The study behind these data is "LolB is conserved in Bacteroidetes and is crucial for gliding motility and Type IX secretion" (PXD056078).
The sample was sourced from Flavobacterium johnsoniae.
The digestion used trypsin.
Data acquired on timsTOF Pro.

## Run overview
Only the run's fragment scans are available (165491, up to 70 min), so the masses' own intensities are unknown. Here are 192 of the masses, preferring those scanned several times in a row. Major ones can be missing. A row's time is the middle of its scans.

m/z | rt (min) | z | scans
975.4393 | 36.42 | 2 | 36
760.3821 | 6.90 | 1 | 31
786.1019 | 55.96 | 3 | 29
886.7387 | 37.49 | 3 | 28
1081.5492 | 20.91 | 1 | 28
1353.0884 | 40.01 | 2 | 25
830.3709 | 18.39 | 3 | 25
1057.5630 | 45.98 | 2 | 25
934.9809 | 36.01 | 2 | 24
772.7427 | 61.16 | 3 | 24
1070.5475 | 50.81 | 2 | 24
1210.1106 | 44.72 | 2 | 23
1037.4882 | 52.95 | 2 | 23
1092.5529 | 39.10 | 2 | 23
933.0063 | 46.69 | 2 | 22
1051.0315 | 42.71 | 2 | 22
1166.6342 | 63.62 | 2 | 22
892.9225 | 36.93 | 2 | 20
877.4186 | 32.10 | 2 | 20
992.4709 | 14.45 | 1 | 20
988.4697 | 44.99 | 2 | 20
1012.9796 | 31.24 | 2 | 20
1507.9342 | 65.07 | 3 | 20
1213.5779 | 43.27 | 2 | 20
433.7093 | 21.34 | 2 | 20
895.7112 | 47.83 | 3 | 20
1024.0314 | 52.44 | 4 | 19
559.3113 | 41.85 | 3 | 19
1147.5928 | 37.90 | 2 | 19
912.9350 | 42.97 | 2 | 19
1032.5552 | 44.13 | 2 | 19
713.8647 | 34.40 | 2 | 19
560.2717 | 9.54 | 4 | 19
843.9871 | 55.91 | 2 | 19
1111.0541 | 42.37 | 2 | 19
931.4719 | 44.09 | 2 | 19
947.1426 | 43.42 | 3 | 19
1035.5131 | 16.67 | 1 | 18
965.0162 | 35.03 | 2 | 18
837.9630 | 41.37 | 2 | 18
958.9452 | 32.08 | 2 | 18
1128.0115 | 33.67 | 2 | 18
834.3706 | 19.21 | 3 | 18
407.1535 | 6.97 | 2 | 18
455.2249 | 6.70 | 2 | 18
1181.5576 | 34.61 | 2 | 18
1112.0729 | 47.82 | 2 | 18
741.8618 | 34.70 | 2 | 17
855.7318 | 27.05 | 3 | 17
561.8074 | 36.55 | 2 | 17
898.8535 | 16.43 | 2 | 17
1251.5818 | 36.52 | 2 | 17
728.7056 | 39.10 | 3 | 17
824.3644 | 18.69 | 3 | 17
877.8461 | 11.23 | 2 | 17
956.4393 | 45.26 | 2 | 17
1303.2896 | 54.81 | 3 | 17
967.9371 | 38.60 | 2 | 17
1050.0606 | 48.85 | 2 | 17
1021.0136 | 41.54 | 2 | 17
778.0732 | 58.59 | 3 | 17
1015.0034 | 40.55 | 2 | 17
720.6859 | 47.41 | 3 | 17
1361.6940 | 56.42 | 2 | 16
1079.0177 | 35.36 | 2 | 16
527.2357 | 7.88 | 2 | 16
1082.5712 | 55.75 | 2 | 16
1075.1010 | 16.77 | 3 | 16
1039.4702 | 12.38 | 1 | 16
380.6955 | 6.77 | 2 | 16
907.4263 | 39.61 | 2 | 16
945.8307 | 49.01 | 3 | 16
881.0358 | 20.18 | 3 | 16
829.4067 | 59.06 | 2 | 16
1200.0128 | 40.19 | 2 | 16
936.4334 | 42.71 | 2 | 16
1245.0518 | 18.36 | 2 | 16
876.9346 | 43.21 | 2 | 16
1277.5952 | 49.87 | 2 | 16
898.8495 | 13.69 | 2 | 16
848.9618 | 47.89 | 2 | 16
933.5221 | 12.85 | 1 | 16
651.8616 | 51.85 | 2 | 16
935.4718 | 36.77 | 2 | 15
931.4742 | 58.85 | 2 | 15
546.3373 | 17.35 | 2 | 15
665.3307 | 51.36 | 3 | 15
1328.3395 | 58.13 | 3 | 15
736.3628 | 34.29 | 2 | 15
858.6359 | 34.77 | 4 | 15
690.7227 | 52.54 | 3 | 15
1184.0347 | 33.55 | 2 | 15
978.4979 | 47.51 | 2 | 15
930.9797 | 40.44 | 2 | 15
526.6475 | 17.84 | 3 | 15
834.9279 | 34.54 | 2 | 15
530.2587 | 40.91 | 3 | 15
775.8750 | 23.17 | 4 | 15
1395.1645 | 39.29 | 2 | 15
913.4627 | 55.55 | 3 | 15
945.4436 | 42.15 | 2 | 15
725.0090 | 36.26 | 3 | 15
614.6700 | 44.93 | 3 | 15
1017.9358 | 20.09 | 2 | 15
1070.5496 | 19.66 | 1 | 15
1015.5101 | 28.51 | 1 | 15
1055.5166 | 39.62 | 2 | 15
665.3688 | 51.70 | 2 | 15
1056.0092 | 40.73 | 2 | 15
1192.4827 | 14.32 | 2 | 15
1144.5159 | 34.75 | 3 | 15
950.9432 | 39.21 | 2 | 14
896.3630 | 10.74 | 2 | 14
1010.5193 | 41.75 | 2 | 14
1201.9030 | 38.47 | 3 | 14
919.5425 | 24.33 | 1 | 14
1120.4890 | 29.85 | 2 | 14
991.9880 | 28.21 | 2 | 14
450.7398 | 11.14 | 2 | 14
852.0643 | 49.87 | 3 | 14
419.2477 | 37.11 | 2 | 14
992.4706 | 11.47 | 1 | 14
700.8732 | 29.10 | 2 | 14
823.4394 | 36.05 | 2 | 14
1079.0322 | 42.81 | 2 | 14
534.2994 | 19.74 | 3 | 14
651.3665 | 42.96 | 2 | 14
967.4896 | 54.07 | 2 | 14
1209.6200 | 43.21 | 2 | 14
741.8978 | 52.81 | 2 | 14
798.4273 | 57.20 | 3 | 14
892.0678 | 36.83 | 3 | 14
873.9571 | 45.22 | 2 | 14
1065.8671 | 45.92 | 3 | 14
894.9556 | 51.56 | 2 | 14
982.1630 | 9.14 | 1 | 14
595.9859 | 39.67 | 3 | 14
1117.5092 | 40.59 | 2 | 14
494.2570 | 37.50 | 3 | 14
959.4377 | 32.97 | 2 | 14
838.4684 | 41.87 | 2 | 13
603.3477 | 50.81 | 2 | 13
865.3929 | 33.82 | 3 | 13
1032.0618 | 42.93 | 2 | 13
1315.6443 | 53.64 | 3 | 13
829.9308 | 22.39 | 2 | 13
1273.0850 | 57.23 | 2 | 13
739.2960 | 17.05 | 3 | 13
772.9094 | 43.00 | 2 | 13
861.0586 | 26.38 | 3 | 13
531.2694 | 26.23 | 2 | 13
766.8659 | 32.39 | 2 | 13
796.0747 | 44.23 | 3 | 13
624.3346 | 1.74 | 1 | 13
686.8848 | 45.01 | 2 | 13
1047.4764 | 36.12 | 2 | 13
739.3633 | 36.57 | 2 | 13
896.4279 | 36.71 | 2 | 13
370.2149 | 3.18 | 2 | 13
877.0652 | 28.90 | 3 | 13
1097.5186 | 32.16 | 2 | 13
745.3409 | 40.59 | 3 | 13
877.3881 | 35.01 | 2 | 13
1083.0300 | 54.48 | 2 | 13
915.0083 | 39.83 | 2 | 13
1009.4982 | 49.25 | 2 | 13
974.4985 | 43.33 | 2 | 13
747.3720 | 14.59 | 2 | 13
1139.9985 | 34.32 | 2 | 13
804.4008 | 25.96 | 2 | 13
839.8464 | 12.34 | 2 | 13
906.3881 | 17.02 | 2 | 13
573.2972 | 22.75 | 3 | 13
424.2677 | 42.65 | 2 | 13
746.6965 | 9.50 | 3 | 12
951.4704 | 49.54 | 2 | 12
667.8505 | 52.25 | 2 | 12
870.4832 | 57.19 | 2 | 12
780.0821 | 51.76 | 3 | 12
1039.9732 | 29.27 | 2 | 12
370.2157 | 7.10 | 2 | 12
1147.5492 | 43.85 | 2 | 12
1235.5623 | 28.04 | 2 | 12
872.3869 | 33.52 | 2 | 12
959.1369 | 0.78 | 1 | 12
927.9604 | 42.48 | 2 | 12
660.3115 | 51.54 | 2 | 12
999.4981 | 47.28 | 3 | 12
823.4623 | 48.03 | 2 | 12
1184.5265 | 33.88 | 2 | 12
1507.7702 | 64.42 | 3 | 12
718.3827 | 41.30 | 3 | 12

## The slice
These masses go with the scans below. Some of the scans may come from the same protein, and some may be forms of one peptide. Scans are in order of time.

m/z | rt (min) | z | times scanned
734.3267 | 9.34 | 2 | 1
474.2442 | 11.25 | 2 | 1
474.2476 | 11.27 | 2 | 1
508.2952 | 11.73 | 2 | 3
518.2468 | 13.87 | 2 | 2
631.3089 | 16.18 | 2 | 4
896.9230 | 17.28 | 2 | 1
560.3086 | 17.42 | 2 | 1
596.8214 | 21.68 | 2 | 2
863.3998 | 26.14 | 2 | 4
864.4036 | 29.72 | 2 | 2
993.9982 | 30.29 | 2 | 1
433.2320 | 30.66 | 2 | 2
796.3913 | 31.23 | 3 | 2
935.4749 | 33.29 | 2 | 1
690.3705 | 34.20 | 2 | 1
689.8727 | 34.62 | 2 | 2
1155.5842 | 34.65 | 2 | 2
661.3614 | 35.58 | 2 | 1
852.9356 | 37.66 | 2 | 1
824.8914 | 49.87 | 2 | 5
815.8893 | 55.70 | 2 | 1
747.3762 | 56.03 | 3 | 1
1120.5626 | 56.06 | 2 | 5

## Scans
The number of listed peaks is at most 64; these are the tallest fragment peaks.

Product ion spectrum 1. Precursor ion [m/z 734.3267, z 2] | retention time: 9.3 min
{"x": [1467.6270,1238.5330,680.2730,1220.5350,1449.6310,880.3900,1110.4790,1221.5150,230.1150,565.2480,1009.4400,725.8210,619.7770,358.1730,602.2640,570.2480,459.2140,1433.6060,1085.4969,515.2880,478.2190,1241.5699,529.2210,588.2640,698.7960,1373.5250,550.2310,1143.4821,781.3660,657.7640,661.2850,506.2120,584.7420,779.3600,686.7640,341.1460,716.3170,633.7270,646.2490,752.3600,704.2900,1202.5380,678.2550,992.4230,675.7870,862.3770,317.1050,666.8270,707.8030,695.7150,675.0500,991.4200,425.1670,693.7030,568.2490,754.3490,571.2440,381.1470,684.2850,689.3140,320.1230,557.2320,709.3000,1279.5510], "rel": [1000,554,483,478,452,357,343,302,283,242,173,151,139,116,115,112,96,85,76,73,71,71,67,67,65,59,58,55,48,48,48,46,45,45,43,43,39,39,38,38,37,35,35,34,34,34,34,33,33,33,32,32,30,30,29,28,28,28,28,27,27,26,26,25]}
Interpreted peaks: 230.1150 = b2, 341.1460 = b3-NH3, 358.1730 = b3, 459.2140 = b4, 478.2190 = y4, 565.2480 = y5, 570.2480 = b5-H2O, 571.2440 = b5-NH3, 588.2640 = b5, 619.7770 = y11++, 680.2730 = y6, 689.3140 = b6, 725.8210 = p-NH3++, 862.3770 = y8-H2O, 880.3900 = y8, 991.4200 = y9-H2O, 992.4230 = y9-NH3, 1009.4400 = y9, 1110.4790 = y10, 1220.5350 = y11-H2O, 1221.5150 = y11-NH3, 1238.5330 = y11
Top candidate: TQQTETVDSDSEK
Confidence in the match: 99%

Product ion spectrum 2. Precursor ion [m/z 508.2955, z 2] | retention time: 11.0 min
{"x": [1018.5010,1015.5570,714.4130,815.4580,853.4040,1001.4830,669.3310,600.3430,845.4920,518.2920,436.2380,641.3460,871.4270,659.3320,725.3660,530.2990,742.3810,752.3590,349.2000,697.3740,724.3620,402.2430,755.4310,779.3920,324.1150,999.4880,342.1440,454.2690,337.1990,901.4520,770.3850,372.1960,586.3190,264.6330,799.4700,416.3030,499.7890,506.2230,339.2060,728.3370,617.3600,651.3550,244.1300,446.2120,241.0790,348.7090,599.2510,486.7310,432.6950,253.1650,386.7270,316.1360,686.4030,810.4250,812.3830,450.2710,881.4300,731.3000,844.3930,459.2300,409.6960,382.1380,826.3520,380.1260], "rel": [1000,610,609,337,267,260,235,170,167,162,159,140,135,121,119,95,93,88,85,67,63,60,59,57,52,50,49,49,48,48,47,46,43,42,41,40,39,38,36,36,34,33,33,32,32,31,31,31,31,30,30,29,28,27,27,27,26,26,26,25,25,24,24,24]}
Interpreted peaks: 244.1300 = y2-NH3, 349.2000 = y6-NH3++, 518.2920 = y4, 617.3600 = y5, 714.4130 = y6, 755.4310 = b7, 815.4580 = y7
Top candidate: SLTPVKENK
Confidence in the match: 99%

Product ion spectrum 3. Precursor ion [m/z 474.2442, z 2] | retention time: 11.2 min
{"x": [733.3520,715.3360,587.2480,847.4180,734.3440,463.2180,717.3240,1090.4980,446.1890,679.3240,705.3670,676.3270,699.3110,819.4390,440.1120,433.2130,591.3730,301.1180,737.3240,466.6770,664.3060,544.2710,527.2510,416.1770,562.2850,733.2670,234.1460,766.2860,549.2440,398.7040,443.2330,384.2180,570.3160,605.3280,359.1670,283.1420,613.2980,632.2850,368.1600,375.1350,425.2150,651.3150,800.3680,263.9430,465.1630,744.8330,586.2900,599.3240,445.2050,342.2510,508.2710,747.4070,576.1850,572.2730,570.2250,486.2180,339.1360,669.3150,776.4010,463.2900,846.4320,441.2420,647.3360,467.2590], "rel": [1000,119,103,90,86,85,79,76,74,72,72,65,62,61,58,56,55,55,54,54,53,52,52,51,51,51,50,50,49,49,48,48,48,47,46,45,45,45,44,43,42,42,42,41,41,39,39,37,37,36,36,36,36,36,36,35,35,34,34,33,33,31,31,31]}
Interpreted peaks: 234.1460 = y2, 416.1770 = int. VNDS, 445.2050 = y4-H2O, 446.1890 = y4-NH3, 463.2180 = y4, 467.2590 = b5-H2O, 544.2710 = y5-H2O, 562.2850 = y5, 599.3240 = b6, 676.3270 = y6, 715.3360 = y7-H2O, 733.3520 = y7, 846.4320 = y8
Top candidate: TLGNVNDSK
Confidence in the match: 99%

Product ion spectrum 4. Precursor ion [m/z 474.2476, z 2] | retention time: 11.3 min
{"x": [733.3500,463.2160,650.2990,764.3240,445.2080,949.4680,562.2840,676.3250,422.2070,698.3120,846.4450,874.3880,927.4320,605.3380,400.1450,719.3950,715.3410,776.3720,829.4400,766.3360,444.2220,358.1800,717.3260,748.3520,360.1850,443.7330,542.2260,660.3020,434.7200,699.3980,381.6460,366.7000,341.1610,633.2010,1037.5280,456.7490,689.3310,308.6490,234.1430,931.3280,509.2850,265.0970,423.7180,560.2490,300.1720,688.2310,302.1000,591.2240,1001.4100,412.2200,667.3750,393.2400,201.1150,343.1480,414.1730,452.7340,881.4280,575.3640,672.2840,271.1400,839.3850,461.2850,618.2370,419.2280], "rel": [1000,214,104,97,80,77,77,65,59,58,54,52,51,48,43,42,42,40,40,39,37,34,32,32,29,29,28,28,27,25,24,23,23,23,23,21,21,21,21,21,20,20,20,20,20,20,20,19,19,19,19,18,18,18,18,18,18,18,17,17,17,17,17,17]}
Same precursor as scan 3 and at about the same time. Recurring here: that scan's y2, y4, y5, y6, y7 and y8.
Interpreted peaks: 234.1430 = y2, 271.1400 = int. GNV, 423.7180 = y8++, 445.2080 = y4-H2O, 463.2160 = y4, 562.2840 = y5, 676.3250 = y6, 715.3410 = y7-H2O, 733.3500 = y7, 846.4450 = y8
Top candidate: TLGNVNDSK
Confidence in the match: 99%

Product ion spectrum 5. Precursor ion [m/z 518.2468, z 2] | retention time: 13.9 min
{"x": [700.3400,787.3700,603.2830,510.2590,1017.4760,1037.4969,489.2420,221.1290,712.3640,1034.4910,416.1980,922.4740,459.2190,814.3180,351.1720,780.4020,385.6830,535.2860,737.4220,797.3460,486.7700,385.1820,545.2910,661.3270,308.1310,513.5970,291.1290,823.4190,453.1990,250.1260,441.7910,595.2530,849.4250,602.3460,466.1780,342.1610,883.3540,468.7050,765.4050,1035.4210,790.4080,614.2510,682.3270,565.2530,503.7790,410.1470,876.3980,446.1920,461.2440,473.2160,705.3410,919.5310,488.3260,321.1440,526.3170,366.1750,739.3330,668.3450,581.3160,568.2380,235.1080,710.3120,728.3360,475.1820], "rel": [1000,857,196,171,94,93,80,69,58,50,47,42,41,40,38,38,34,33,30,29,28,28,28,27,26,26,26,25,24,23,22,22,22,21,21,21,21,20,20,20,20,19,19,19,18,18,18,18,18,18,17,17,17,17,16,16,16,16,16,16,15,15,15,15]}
Interpreted peaks: 221.1290 = a2, 235.1080 = int. FS, 342.1610 = y6-NH3++, 385.1820 = y7-H2O++, 489.2420 = y4, 603.2830 = y5, 682.3270 = y6-H2O, 700.3400 = y6, 728.3360 = b7-H2O, 787.3700 = y7
Top candidate: TFSPNQADR
Confidence in the match: 99%

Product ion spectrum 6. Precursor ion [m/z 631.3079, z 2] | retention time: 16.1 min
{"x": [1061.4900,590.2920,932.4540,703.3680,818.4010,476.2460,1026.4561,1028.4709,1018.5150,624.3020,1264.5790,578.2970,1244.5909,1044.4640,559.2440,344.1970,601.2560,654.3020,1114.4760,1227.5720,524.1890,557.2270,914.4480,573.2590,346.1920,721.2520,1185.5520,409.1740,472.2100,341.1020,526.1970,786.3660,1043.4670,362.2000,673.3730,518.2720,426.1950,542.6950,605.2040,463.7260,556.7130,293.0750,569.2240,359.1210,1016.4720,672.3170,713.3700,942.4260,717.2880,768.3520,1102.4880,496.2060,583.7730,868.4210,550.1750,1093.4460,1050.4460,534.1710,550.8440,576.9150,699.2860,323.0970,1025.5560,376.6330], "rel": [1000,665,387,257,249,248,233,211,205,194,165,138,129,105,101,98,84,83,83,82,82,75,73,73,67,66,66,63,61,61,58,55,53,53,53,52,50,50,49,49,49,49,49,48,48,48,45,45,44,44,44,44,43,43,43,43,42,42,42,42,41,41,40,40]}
Interpreted peaks: 344.1970 = y3-H2O, 359.1210 = int. END, 362.2000 = y3, 426.1950 = b4-H2O, 476.2460 = y4, 559.2440 = b5, 573.2590 = y5-NH3, 590.2920 = y5, 654.3020 = b6-H2O, 672.3170 = b6, 703.3680 = y6, 768.3520 = b7-H2O, 786.3660 = b7, 818.4010 = y7, 914.4480 = y8-H2O, 932.4540 = y8, 1028.4709 = b9, 1043.4670 = y9-H2O, 1044.4640 = y9-NH3, 1061.4900 = y9
Top candidate: SIENDINNQSK
Confidence in the match: 99%

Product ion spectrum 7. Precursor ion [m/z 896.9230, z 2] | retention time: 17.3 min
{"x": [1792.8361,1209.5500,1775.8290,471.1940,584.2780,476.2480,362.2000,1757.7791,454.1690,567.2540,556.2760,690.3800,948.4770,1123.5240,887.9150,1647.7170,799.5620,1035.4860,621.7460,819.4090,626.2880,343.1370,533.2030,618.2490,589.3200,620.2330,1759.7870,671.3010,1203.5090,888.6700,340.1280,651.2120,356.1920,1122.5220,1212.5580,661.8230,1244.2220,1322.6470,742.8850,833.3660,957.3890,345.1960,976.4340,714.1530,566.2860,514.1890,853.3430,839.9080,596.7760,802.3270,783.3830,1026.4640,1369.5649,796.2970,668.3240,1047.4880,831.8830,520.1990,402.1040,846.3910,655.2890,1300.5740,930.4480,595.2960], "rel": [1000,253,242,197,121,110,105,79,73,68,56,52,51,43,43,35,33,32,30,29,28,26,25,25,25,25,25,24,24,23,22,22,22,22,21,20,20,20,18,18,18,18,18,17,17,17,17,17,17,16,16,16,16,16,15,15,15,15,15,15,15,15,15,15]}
Interpreted peaks: 343.1370 = b3, 356.1920 = int. NQI, 362.2000 = y3, 454.1690 = b4-NH3, 471.1940 = b4, 476.2480 = y4, 567.2540 = b5-NH3, 584.2780 = b5, 589.3200 = y5, 596.7760 = y11-NH3++, 661.8230 = y12++, 671.3010 = b6, 690.3800 = y6, 819.4090 = y7, 839.9080 = y15++, 887.9150 = p-H2O++, 930.4480 = y8-H2O, 948.4770 = y8, 957.3890 = b9-NH3, 1035.4860 = y9, 1122.5220 = y10, 1209.5500 = y11, 1300.5740 = b12-NH3, 1322.6470 = y12, 1792.8361 = p
Top candidate: NNNQISSSEETINQSK
Confidence in the match: 99%

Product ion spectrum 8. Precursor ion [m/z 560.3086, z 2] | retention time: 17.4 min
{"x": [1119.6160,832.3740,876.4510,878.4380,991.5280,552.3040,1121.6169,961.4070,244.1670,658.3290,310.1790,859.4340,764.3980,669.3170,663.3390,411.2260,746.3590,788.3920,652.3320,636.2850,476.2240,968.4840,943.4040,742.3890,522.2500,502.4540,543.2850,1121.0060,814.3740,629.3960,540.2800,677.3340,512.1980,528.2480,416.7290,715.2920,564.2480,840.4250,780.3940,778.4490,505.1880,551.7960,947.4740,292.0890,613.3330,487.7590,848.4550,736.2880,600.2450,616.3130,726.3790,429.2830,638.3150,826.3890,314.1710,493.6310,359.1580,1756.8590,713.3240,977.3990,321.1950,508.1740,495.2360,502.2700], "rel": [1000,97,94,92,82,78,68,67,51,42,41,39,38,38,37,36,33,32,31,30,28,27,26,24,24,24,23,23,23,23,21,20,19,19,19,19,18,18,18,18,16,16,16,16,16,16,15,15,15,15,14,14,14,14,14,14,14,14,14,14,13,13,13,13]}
Interpreted peaks: 244.1670 = y2, 487.7590 = y9-NH3++, 551.7960 = p-NH3++, 663.3390 = y6, 764.3980 = y7, 788.3920 = b7-NH3, 859.4340 = b8-NH3, 876.4510 = b8, 878.4380 = y8, 991.5280 = y9, 1119.6160 = p
Top candidate: KLNTNSFAPK
Confidence in the match: 99%

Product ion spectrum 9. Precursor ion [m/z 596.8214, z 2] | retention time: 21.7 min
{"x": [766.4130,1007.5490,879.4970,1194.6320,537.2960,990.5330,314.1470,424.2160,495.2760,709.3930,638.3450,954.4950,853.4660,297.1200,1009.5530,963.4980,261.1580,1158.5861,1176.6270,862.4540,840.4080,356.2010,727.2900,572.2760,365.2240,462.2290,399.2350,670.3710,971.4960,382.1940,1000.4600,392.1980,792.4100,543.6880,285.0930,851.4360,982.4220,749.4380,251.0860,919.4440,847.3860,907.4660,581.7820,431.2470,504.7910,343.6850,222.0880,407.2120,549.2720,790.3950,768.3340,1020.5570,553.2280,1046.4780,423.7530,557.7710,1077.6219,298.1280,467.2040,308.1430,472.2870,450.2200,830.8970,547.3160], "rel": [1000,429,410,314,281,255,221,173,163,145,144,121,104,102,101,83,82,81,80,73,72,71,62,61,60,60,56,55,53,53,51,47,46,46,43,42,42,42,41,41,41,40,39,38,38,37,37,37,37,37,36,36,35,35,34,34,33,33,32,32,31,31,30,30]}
Interpreted peaks: 261.1580 = y2, 297.1200 = b3-NH3, 314.1470 = b3, 424.2160 = y3, 431.2470 = y8-H2O++, 495.2760 = y9-H2O++, 537.2960 = y4, 638.3450 = y5, 709.3930 = y6, 766.4130 = y7, 862.4540 = y8-NH3, 879.4970 = y8, 990.5330 = y9-NH3, 1007.5490 = y9
Top candidate: GQQIGATIYNK
Confidence in the match: 99%

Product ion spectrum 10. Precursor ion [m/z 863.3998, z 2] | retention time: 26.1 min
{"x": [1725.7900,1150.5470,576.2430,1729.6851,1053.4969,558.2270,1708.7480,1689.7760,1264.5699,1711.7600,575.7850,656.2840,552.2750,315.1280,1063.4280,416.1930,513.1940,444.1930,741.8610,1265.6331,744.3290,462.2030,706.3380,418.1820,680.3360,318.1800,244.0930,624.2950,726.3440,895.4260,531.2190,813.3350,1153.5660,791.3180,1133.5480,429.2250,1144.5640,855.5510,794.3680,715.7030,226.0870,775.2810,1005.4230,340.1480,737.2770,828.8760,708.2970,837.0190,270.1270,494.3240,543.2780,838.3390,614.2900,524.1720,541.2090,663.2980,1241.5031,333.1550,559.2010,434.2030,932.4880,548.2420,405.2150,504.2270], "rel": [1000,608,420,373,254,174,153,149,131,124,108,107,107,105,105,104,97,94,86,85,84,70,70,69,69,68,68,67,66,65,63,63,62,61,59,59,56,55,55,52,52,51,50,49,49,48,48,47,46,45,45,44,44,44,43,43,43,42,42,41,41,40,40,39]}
Interpreted peaks: 244.0930 = b2, 315.1280 = b3, 318.1800 = y3, 333.1550 = int. NAF, 405.2150 = y4, 434.2030 = a4, 444.1930 = b4-H2O, 462.2030 = b4, 552.2750 = y5, 558.2270 = b5-H2O, 575.7850 = y11++, 576.2430 = b5, 624.2950 = y12-NH3++, 663.2980 = y6-NH3, 680.3360 = y6, 706.3380 = y13++, 741.8610 = y14++, 744.3290 = b7, 794.3680 = y7, 895.4260 = y8, 1053.4969 = y10, 1150.5470 = y11, 1264.5699 = y12, 1725.7900 = p
Top candidate: ENAFNPASTNQFSGNK
Confidence in the match: 99%

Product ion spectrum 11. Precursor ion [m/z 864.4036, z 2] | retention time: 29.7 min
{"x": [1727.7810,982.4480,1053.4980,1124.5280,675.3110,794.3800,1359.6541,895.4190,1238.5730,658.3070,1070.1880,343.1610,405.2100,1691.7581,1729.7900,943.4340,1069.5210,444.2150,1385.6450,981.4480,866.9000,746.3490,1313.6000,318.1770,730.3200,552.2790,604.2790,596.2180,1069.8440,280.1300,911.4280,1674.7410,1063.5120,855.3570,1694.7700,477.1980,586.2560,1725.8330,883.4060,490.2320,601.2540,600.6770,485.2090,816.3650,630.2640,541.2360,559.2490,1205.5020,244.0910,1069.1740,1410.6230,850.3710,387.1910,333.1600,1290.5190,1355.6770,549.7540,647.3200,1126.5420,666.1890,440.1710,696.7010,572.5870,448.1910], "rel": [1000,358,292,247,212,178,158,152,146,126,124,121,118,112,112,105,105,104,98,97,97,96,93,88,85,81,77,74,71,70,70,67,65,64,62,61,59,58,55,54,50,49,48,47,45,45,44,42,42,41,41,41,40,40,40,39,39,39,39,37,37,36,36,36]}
Interpreted peaks: 244.0910 = b2, 318.1770 = y3, 343.1610 = b3, 405.2100 = y4, 490.2320 = b4, 552.2790 = y5, 586.2560 = b5-H2O, 604.2790 = b5, 675.3110 = b6, 746.3490 = b7, 794.3800 = y7, 816.3650 = b8-NH3, 895.4190 = y8, 982.4480 = y9, 1053.4980 = y10, 1124.5280 = y11, 1238.5730 = y12, 1385.6450 = y13, 1410.6230 = b13
Top candidate: ENVFNAASTNQFSGNK
Confidence in the match: 99%

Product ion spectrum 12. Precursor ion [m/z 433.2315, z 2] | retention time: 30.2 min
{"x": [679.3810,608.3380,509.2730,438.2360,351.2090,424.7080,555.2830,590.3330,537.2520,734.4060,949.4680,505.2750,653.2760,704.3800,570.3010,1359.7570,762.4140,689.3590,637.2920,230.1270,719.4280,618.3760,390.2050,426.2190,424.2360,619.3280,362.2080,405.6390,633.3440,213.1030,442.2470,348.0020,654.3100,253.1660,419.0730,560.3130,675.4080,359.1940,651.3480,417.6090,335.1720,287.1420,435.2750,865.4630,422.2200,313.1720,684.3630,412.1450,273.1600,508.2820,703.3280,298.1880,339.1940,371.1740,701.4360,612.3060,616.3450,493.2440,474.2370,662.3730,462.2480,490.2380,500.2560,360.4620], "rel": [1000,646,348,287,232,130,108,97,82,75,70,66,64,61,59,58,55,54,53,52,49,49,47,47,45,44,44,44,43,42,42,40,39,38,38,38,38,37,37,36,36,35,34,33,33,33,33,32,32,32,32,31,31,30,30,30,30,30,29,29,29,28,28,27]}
Interpreted peaks: 230.1270 = a2, 351.2090 = y3, 438.2360 = y4, 509.2730 = y5, 590.3330 = y6-H2O, 608.3380 = y6, 679.3810 = y7, 865.4630 = p
Top candidate: WAVASGFK
Confidence in the match: 99%

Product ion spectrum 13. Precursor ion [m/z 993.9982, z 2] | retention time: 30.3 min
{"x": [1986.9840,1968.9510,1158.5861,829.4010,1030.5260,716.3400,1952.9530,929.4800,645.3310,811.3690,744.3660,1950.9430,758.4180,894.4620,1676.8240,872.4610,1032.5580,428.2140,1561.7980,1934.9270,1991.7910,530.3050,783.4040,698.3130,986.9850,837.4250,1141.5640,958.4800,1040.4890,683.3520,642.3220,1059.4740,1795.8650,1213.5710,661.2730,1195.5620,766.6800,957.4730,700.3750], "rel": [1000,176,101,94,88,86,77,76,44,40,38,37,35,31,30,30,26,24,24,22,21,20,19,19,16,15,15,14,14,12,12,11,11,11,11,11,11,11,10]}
Interpreted peaks: 428.2140 = b4, 530.3050 = y4, 645.3310 = y5, 698.3130 = b7-H2O, 758.4180 = y6, 829.4010 = b8, 872.4610 = y7, 929.4800 = y8, 957.4730 = b9, 1030.5260 = y9, 1141.5640 = y10-NH3, 1158.5861 = y10, 1986.9840 = p
Top candidate: EAINSSNIQTGNLDQNLR
Confidence in the match: 99%

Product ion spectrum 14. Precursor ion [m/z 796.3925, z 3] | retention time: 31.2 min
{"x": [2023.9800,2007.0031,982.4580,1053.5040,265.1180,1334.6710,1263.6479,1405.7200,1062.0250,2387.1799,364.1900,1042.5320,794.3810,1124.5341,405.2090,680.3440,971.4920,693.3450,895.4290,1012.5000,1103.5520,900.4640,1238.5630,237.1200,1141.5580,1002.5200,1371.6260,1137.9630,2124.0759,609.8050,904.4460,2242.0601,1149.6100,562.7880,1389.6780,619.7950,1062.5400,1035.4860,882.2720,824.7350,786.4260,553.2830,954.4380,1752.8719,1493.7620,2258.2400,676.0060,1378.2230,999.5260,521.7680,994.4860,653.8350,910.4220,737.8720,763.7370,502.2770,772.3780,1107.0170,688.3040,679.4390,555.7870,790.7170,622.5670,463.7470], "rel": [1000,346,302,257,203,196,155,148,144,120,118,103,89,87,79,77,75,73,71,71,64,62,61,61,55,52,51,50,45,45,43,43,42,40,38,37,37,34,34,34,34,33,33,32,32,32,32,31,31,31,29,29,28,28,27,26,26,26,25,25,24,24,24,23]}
Against scan 11, the neutral mass is about 659.36 Da heavier. The peaks in common include scan 11's y4, y7, y8, y9, y10, y11 and y12. Moved by the same mass: that scan's b3 to 1002.5200 (b9 here), b4 to 1149.6100 (b10 here), b5 to 1263.6479 (b11 here), b6 to 1334.6710 (b12 here), b7 to 1405.7200 (b13 here).
Interpreted peaks: 237.1200 = a2, 265.1180 = b2, 364.1900 = b3, 405.2090 = y4, 619.7950 = y12++, 680.3440 = y6, 737.8720 = b14-H2O++, 772.3780 = b7-NH3, 790.7170 = p-NH3+++, 794.3810 = y7, 895.4290 = y8, 982.4580 = y9, 1002.5200 = b9, 1012.5000 = y19++, 1035.4860 = b19++, 1053.5040 = y10, 1062.0250 = y20++, 1124.5341 = y11, 1149.6100 = b10, 1238.5630 = y12, 1263.6479 = b11, 1334.6710 = b12, 1405.7200 = b13, 2023.9800 = y19, 2387.1799 = p
Top candidate: TYVPAKENVFNAASTNQFSGNK
Confidence in the match: 99%

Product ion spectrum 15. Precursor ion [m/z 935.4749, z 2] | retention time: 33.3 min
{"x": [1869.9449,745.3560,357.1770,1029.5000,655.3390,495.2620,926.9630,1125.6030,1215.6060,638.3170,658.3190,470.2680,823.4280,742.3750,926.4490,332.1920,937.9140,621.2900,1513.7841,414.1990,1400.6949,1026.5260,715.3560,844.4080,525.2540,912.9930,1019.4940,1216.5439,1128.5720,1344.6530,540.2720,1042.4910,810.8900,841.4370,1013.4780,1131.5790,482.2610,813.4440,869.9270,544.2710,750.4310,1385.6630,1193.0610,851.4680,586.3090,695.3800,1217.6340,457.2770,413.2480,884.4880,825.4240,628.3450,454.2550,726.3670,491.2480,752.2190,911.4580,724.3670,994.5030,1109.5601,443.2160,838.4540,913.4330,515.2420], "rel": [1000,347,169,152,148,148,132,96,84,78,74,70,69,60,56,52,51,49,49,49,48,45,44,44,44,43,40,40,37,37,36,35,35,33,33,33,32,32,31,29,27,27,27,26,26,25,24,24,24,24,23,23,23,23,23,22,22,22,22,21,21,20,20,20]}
Interpreted peaks: 332.1920 = y3, 357.1770 = b3, 414.1990 = int. NELG, 470.2680 = b4, 495.2620 = y4, 638.3170 = b6-NH3, 655.3390 = b6, 658.3190 = y5, 724.3670 = b7-H2O, 742.3750 = b7, 745.3560 = y6, 813.4440 = a8, 823.4280 = b8-H2O, 841.4370 = b8, 844.4080 = y7, 869.9270 = y16-H2O++, 926.4490 = p-H2O++, 926.9630 = p-NH3++, 1026.5260 = b10, 1029.5000 = y9, 1125.6030 = b11, 1128.5720 = y10, 1215.6060 = y11, 1400.6949 = y13, 1513.7841 = y14, 1869.9449 = p
Top candidate: INELGQSVANVSYYNAK
Confidence in the match: 99%

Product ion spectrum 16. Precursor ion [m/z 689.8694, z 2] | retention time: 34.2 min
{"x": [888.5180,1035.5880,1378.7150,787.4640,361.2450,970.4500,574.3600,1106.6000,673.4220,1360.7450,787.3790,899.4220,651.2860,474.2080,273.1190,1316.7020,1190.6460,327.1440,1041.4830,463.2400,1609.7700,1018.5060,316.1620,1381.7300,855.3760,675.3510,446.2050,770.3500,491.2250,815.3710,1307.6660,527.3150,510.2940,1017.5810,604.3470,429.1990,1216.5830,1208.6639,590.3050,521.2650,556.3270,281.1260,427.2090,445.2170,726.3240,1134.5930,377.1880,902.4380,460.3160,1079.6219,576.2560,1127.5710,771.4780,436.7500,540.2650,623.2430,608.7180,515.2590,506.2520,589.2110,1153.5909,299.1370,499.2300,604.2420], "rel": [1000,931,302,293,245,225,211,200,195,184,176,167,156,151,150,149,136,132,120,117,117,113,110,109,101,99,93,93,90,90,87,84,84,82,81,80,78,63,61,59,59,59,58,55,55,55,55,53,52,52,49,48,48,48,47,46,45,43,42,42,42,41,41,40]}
Interpreted peaks: 273.1190 = b3, 361.2450 = y3, 460.3160 = y4, 491.2250 = b5, 574.3600 = y5, 604.3470 = y11++, 673.4220 = y6, 787.3790 = b8-H2O, 787.4640 = y7, 888.5180 = y8, 1017.5810 = y9-H2O, 1018.5060 = b10, 1035.5880 = y9, 1106.6000 = y10, 1190.6460 = y11-NH3
Top candidate: GNTAFTNVNVLTK
Confidence in the match: 99%

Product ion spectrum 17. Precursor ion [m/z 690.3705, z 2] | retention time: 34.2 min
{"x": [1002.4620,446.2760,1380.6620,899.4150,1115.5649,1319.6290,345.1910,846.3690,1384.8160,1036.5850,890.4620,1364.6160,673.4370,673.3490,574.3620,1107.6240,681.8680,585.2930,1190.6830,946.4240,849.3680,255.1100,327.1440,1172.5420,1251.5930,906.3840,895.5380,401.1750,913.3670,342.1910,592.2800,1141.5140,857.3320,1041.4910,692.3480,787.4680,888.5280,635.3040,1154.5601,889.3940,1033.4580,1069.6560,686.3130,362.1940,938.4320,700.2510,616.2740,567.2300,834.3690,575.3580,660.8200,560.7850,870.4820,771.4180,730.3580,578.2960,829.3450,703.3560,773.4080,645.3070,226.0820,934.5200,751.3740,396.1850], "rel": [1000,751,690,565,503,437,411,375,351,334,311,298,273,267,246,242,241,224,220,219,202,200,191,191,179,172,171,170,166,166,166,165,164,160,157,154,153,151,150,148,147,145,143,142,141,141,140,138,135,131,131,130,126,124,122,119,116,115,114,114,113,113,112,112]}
Interpreted peaks: 255.1100 = b3-H2O, 574.3620 = y5, 592.2800 = b6, 673.4370 = y6, 787.4680 = y7, 888.5280 = y8
Top candidate: GNTAFTNVNVLTK via the M+1 peak
Confidence in the match: 65%
Alternative assignments: anything else (35%)

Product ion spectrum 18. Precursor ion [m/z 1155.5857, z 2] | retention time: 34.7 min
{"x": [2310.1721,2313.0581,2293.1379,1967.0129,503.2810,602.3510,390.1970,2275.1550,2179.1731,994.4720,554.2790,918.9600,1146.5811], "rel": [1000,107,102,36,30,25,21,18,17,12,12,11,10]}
Interpreted peaks: 390.1970 = y3, 503.2810 = y4, 602.3510 = y5, 994.4720 = b9-NH3, 1146.5811 = p-H2O++, 1967.0129 = y17, 2310.1721 = p
Top candidate: QTNPIQNNTLENNNIVLDQK
Confidence in the match: 60%
Alternative assignments: anything else (40%)

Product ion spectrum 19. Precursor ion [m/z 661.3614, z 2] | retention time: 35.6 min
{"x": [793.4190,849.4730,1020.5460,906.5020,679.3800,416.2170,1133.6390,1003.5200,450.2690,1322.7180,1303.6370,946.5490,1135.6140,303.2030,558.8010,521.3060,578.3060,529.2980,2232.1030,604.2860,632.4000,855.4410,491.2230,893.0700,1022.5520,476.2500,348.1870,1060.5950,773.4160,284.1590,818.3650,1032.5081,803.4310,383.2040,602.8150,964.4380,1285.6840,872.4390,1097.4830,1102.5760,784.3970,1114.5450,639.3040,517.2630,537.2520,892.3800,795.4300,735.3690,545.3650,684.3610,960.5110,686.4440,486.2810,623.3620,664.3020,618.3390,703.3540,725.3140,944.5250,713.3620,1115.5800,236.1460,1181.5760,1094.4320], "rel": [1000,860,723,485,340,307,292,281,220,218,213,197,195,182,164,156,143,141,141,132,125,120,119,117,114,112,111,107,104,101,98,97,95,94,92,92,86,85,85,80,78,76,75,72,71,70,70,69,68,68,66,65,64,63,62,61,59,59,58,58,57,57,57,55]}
Interpreted peaks: 284.1590 = b3-H2O, 303.2030 = y3, 416.2170 = b4, 450.2690 = y4, 521.3060 = y5, 529.2980 = b5, 558.8010 = y11-NH3++, 679.3800 = y7, 784.3970 = b8-NH3, 793.4190 = y8, 872.4390 = b9, 906.5020 = y9, 1003.5200 = y10-NH3, 1020.5460 = y10, 1133.6390 = y11
Top candidate: TSINLNTGAFVGK
Confidence in the match: 99%

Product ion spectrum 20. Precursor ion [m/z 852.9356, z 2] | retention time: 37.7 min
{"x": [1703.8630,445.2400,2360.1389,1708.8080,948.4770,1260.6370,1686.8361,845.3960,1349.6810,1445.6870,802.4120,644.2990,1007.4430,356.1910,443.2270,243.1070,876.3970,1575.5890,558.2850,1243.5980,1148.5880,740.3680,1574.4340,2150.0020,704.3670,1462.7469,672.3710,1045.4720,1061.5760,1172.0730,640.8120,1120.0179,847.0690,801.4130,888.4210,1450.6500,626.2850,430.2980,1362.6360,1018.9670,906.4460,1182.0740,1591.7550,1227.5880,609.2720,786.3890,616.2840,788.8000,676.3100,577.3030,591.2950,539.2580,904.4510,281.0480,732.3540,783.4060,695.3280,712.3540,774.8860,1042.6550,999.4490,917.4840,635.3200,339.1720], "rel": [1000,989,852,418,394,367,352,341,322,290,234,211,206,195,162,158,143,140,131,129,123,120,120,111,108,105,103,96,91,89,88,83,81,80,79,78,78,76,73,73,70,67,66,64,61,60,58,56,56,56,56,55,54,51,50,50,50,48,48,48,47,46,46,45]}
Interpreted peaks: 243.1070 = b2, 339.1720 = b3-NH3, 356.1910 = b3, 443.2270 = b4, 445.2400 = y4, 539.2580 = b5-H2O, 626.2850 = b6-H2O, 644.2990 = b6, 672.3710 = y6, 740.3680 = b7-NH3, 783.4060 = y7-H2O, 801.4130 = y7, 904.4510 = b8, 948.4770 = y8, 1061.5760 = y9, 1148.5880 = y10, 1243.5980 = b11-NH3, 1260.6370 = b11, 1349.6810 = y12, 1462.7469 = y13
Top candidate: NQISNSIFENIPNSK
Confidence in the match: 99%

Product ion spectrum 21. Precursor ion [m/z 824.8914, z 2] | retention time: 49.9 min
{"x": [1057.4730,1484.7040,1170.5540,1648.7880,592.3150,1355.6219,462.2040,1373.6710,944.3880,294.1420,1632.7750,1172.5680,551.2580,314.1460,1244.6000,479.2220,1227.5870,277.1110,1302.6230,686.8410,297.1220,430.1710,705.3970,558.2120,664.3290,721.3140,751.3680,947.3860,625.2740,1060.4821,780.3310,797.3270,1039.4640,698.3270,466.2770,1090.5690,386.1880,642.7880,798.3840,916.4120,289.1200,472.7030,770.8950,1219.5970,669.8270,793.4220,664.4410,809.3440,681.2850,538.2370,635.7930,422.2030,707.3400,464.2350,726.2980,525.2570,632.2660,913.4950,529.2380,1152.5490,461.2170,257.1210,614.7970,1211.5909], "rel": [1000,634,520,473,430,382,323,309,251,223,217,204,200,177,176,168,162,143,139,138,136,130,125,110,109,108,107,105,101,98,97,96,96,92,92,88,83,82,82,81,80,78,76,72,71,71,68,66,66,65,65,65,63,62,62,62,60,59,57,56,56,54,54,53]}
Interpreted peaks: 294.1420 = y2, 314.1460 = int. GQQ, 422.2030 = y3, 430.1710 = b4, 461.2170 = y4-H2O, 462.2040 = y4-NH3, 472.7030 = b8++, 479.2220 = y4, 529.2380 = b9++, 592.3150 = y5, 705.3970 = y6, 797.3270 = b7, 944.3880 = b8, 1039.4640 = b9-H2O, 1057.4730 = b9, 1090.5690 = y9, 1152.5490 = b10-H2O, 1170.5540 = b10, 1219.5970 = y10, 1227.5870 = b11, 1355.6219 = b12
Top candidate: AN[Deamidated]GWETHFIIGQQF
Confidence in the match: 95%

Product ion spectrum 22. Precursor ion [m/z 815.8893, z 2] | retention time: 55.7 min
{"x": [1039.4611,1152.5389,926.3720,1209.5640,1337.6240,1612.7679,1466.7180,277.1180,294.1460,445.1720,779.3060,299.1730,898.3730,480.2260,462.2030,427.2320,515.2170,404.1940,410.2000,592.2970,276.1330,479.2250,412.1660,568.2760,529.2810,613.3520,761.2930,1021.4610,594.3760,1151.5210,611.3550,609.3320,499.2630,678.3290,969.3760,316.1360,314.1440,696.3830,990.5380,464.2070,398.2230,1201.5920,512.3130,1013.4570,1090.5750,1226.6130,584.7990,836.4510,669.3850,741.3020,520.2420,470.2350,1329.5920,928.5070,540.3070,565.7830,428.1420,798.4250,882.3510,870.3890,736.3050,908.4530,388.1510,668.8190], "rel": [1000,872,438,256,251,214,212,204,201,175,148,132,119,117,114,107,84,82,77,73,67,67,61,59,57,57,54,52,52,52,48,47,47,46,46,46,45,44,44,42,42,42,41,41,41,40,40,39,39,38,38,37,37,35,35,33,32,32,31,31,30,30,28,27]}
Compared with scan 21, the neutral mass is about 18.00 Da lighter. The peaks in common include that scan's y2, y4 and y9. Moved by the same mass, divided by the ion's charge: that scan's b4 to 412.1660, b7 to 779.3060, b8 to 926.3720, b9 to 1039.4611, b9++ to 520.2420.
Interpreted peaks: 276.1330 = y2-H2O, 277.1180 = y2-NH3, 294.1460 = y2, 299.1730 = int. IGQ, 314.1440 = int. GQQ, 404.1940 = y3-H2O, 412.1660 = b4, 427.2320 = int. IGQQ, 462.2030 = y4-NH3, 479.2250 = y4, 499.2630 = int. THFI, 520.2420 = b9++, 761.2930 = b7-H2O, 779.3060 = b7, 926.3720 = b8, 1021.4610 = b9-H2O, 1039.4611 = b9, 1090.5750 = y9, 1152.5389 = b10, 1201.5920 = y10-H2O, 1209.5640 = b11, 1337.6240 = b12
Top candidate: AN[Ammonia-loss]GWETHFIIGQQF
Confidence in the match: 70%
Alternative assignments: anything else (30%)

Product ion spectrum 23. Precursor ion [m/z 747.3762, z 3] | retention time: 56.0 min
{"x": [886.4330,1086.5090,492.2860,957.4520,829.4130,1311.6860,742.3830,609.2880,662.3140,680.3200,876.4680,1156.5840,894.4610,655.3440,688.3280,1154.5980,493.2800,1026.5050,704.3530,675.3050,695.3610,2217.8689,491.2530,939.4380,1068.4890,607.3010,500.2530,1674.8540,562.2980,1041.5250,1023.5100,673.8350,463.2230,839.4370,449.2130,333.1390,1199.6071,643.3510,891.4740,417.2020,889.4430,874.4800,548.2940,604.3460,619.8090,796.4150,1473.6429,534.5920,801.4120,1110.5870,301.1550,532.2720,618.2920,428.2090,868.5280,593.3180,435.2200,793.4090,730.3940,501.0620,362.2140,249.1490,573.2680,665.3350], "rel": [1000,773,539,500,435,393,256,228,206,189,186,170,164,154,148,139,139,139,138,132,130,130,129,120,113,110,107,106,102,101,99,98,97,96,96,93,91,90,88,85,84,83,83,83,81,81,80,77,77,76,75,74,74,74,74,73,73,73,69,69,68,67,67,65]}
Interpreted peaks: 333.1390 = b4, 428.2090 = b5-H2O, 491.2530 = int. TFLE, 492.2860 = y4, 609.2880 = b6, 655.3440 = y5, 662.3140 = b7-H2O, 673.8350 = y12++, 680.3200 = b7, 742.3830 = y6, 793.4090 = b8, 829.4130 = y7, 886.4330 = y8, 889.4430 = y16-NH3++, 894.4610 = b9, 957.4520 = y9, 1023.5100 = b10-H2O, 1041.5250 = b10, 1068.4890 = y10-H2O, 1086.5090 = y10, 1154.5980 = b11, 1199.6071 = y11
Top candidate: SSASIYALTFLEAGSSYPTFK
Confidence in the match: 99%

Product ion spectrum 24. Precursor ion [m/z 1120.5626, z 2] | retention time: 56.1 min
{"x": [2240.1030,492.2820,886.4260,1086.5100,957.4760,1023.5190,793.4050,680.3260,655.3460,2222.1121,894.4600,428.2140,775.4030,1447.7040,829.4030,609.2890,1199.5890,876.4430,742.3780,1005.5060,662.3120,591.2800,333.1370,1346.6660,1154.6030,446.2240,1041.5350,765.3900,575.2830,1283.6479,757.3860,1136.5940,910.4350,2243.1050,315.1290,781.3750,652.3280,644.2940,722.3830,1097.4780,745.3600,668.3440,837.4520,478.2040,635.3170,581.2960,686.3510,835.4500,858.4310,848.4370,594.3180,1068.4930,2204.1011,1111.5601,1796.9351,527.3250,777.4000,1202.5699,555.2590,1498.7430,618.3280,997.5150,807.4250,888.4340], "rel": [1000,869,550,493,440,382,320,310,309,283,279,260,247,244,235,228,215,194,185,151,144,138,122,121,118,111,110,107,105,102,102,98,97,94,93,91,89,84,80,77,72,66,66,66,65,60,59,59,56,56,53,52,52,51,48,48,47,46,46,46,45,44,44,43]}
The same neutral mass as scan 23, in a different charge state and at about the same time. The peaks in common include that scan's b11, y4, y5, y6, y7, y8, y10 and y11.
Interpreted peaks: 315.1290 = b4-H2O, 333.1370 = b4, 428.2140 = b5-H2O, 446.2240 = b5, 492.2820 = y4, 581.2960 = a6, 591.2800 = b6-H2O, 609.2890 = b6, 652.3280 = a7, 655.3460 = y5, 662.3120 = b7-H2O, 680.3260 = b7, 742.3780 = y6, 775.4030 = b8-H2O, 793.4050 = b8, 807.4250 = y15-H2O++, 829.4030 = y7, 876.4430 = b9-H2O, 886.4260 = y8, 894.4600 = b9, 957.4760 = y9, 1023.5190 = b10-H2O, 1041.5350 = b10, 1068.4930 = y10-H2O, 1086.5100 = y10, 1111.5601 = p-H2O++, 1136.5940 = b11-H2O, 1154.6030 = b11, 1199.5890 = y11, 1283.6479 = b12, 1346.6660 = y12, 1447.7040 = y13, 1498.7430 = b15, 2240.1030 = p
Top candidate: SSASIYALTFLEAGSSYPTFK
Confidence in the match: 99%

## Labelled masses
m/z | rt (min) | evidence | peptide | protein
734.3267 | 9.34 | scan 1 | TQQTETVDSDSEK | Outer membrane protein beta-barrel domain-containing protein (A5FNV8)
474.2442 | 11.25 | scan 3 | TLGNVNDSK | Outer membrane protein beta-barrel domain-containing protein (A5FNV8)
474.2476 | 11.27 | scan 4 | TLGNVNDSK | Outer membrane protein beta-barrel domain-containing protein (A5FNV8)
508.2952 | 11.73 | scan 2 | SLTPVKENK | Outer membrane protein beta-barrel domain-containing protein (A5FNV8)
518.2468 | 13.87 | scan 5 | TFSPNQADR | Outer membrane protein beta-barrel domain-containing protein (A5FNV8)
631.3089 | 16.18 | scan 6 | SIENDINNQSK | Outer membrane protein beta-barrel domain-containing protein (A5FNV8)
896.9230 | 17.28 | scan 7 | NNNQISSSEETINQSK | Outer membrane protein beta-barrel domain-containing protein (A5FNV8)
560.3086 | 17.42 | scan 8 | KLNTNSFAPK | Outer membrane protein beta-barrel domain-containing protein (A5FNV8)
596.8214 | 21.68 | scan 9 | GQQIGATIYNK | Surface antigen (D15) (A5FJ90)
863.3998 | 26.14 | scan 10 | ENAFNPASTNQFSGNK | Outer membrane protein beta-barrel domain-containing protein (A5FNV8)
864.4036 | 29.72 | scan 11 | ENVFNAASTNQFSGNK | Outer membrane protein beta-barrel domain-containing protein (A5FNV8)
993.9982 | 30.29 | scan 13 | EAINSSNIQTGNLDQNLR | Outer membrane protein beta-barrel domain-containing protein (A5FNV8)
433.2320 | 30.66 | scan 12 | WAVASGFK | Outer membrane protein beta-barrel domain-containing protein (A5FNV8)
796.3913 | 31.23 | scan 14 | TYVPAKENVFNAASTNQFSGNK | Outer membrane protein beta-barrel domain-containing protein (A5FNV8)
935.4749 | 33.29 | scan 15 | INELGQSVANVSYYNAK | Outer membrane protein beta-barrel domain-containing protein (A5FNV8)
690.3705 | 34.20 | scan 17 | GNTAFTNVNVLTK via the M+1 peak (uncertain) | Outer membrane protein beta-barrel domain-containing protein (A5FNV8), if the peptide is right
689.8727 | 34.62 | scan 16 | GNTAFTNVNVLTK | Outer membrane protein beta-barrel domain-containing protein (A5FNV8)
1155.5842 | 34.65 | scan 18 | QTNPIQNNTLENNNIVLDQK (uncertain) | Outer membrane protein beta-barrel domain-containing protein (A5FNV8), if the peptide is right
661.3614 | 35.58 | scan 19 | TSINLNTGAFVGK | Outer membrane protein beta-barrel domain-containing protein (A5FNV8)
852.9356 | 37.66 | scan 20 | NQISNSIFENIPNSK | Outer membrane protein beta-barrel domain-containing protein (A5FNV8)
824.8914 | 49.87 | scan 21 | AN[Deamidated]GWETHFIIGQQF | Surface antigen (D15) (A5FJ90)
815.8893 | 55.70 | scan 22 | AN[Ammonia-loss]GWETHFIIGQQF (uncertain) | Surface antigen (D15) (A5FJ90), if the peptide is right
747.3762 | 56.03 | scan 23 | SSASIYALTFLEAGSSYPTFK | Surface antigen (D15) (A5FJ90)
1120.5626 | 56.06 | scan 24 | SSASIYALTFLEAGSSYPTFK | Surface antigen (D15) (A5FJ90)

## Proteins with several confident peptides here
- Scans 1, 2, 3, 4, 5, 6, 7, 8, 10, 11, 12, 13, 14, 15, 16, 19 and 20: 16 peptides of Outer membrane protein beta-barrel domain-containing protein (Fjoh_0072, A5FNV8). These scans cover residues 102-128, 134-156, 174-182, 207-228, 246-261, 273-281, 321-335, 384-396, 452-460, 477-501, 536-553 and 571-583 of its 658 residues. Scans 17 and 18 may belong here too.
- Scans 9, 21, 23 and 24: 3 peptides of Surface antigen (D15) (Fjoh_1690, A5FJ90). These scans cover residues 800-810, 823-843 and 887-900 of its 900 residues. Scan 22 may belong here too.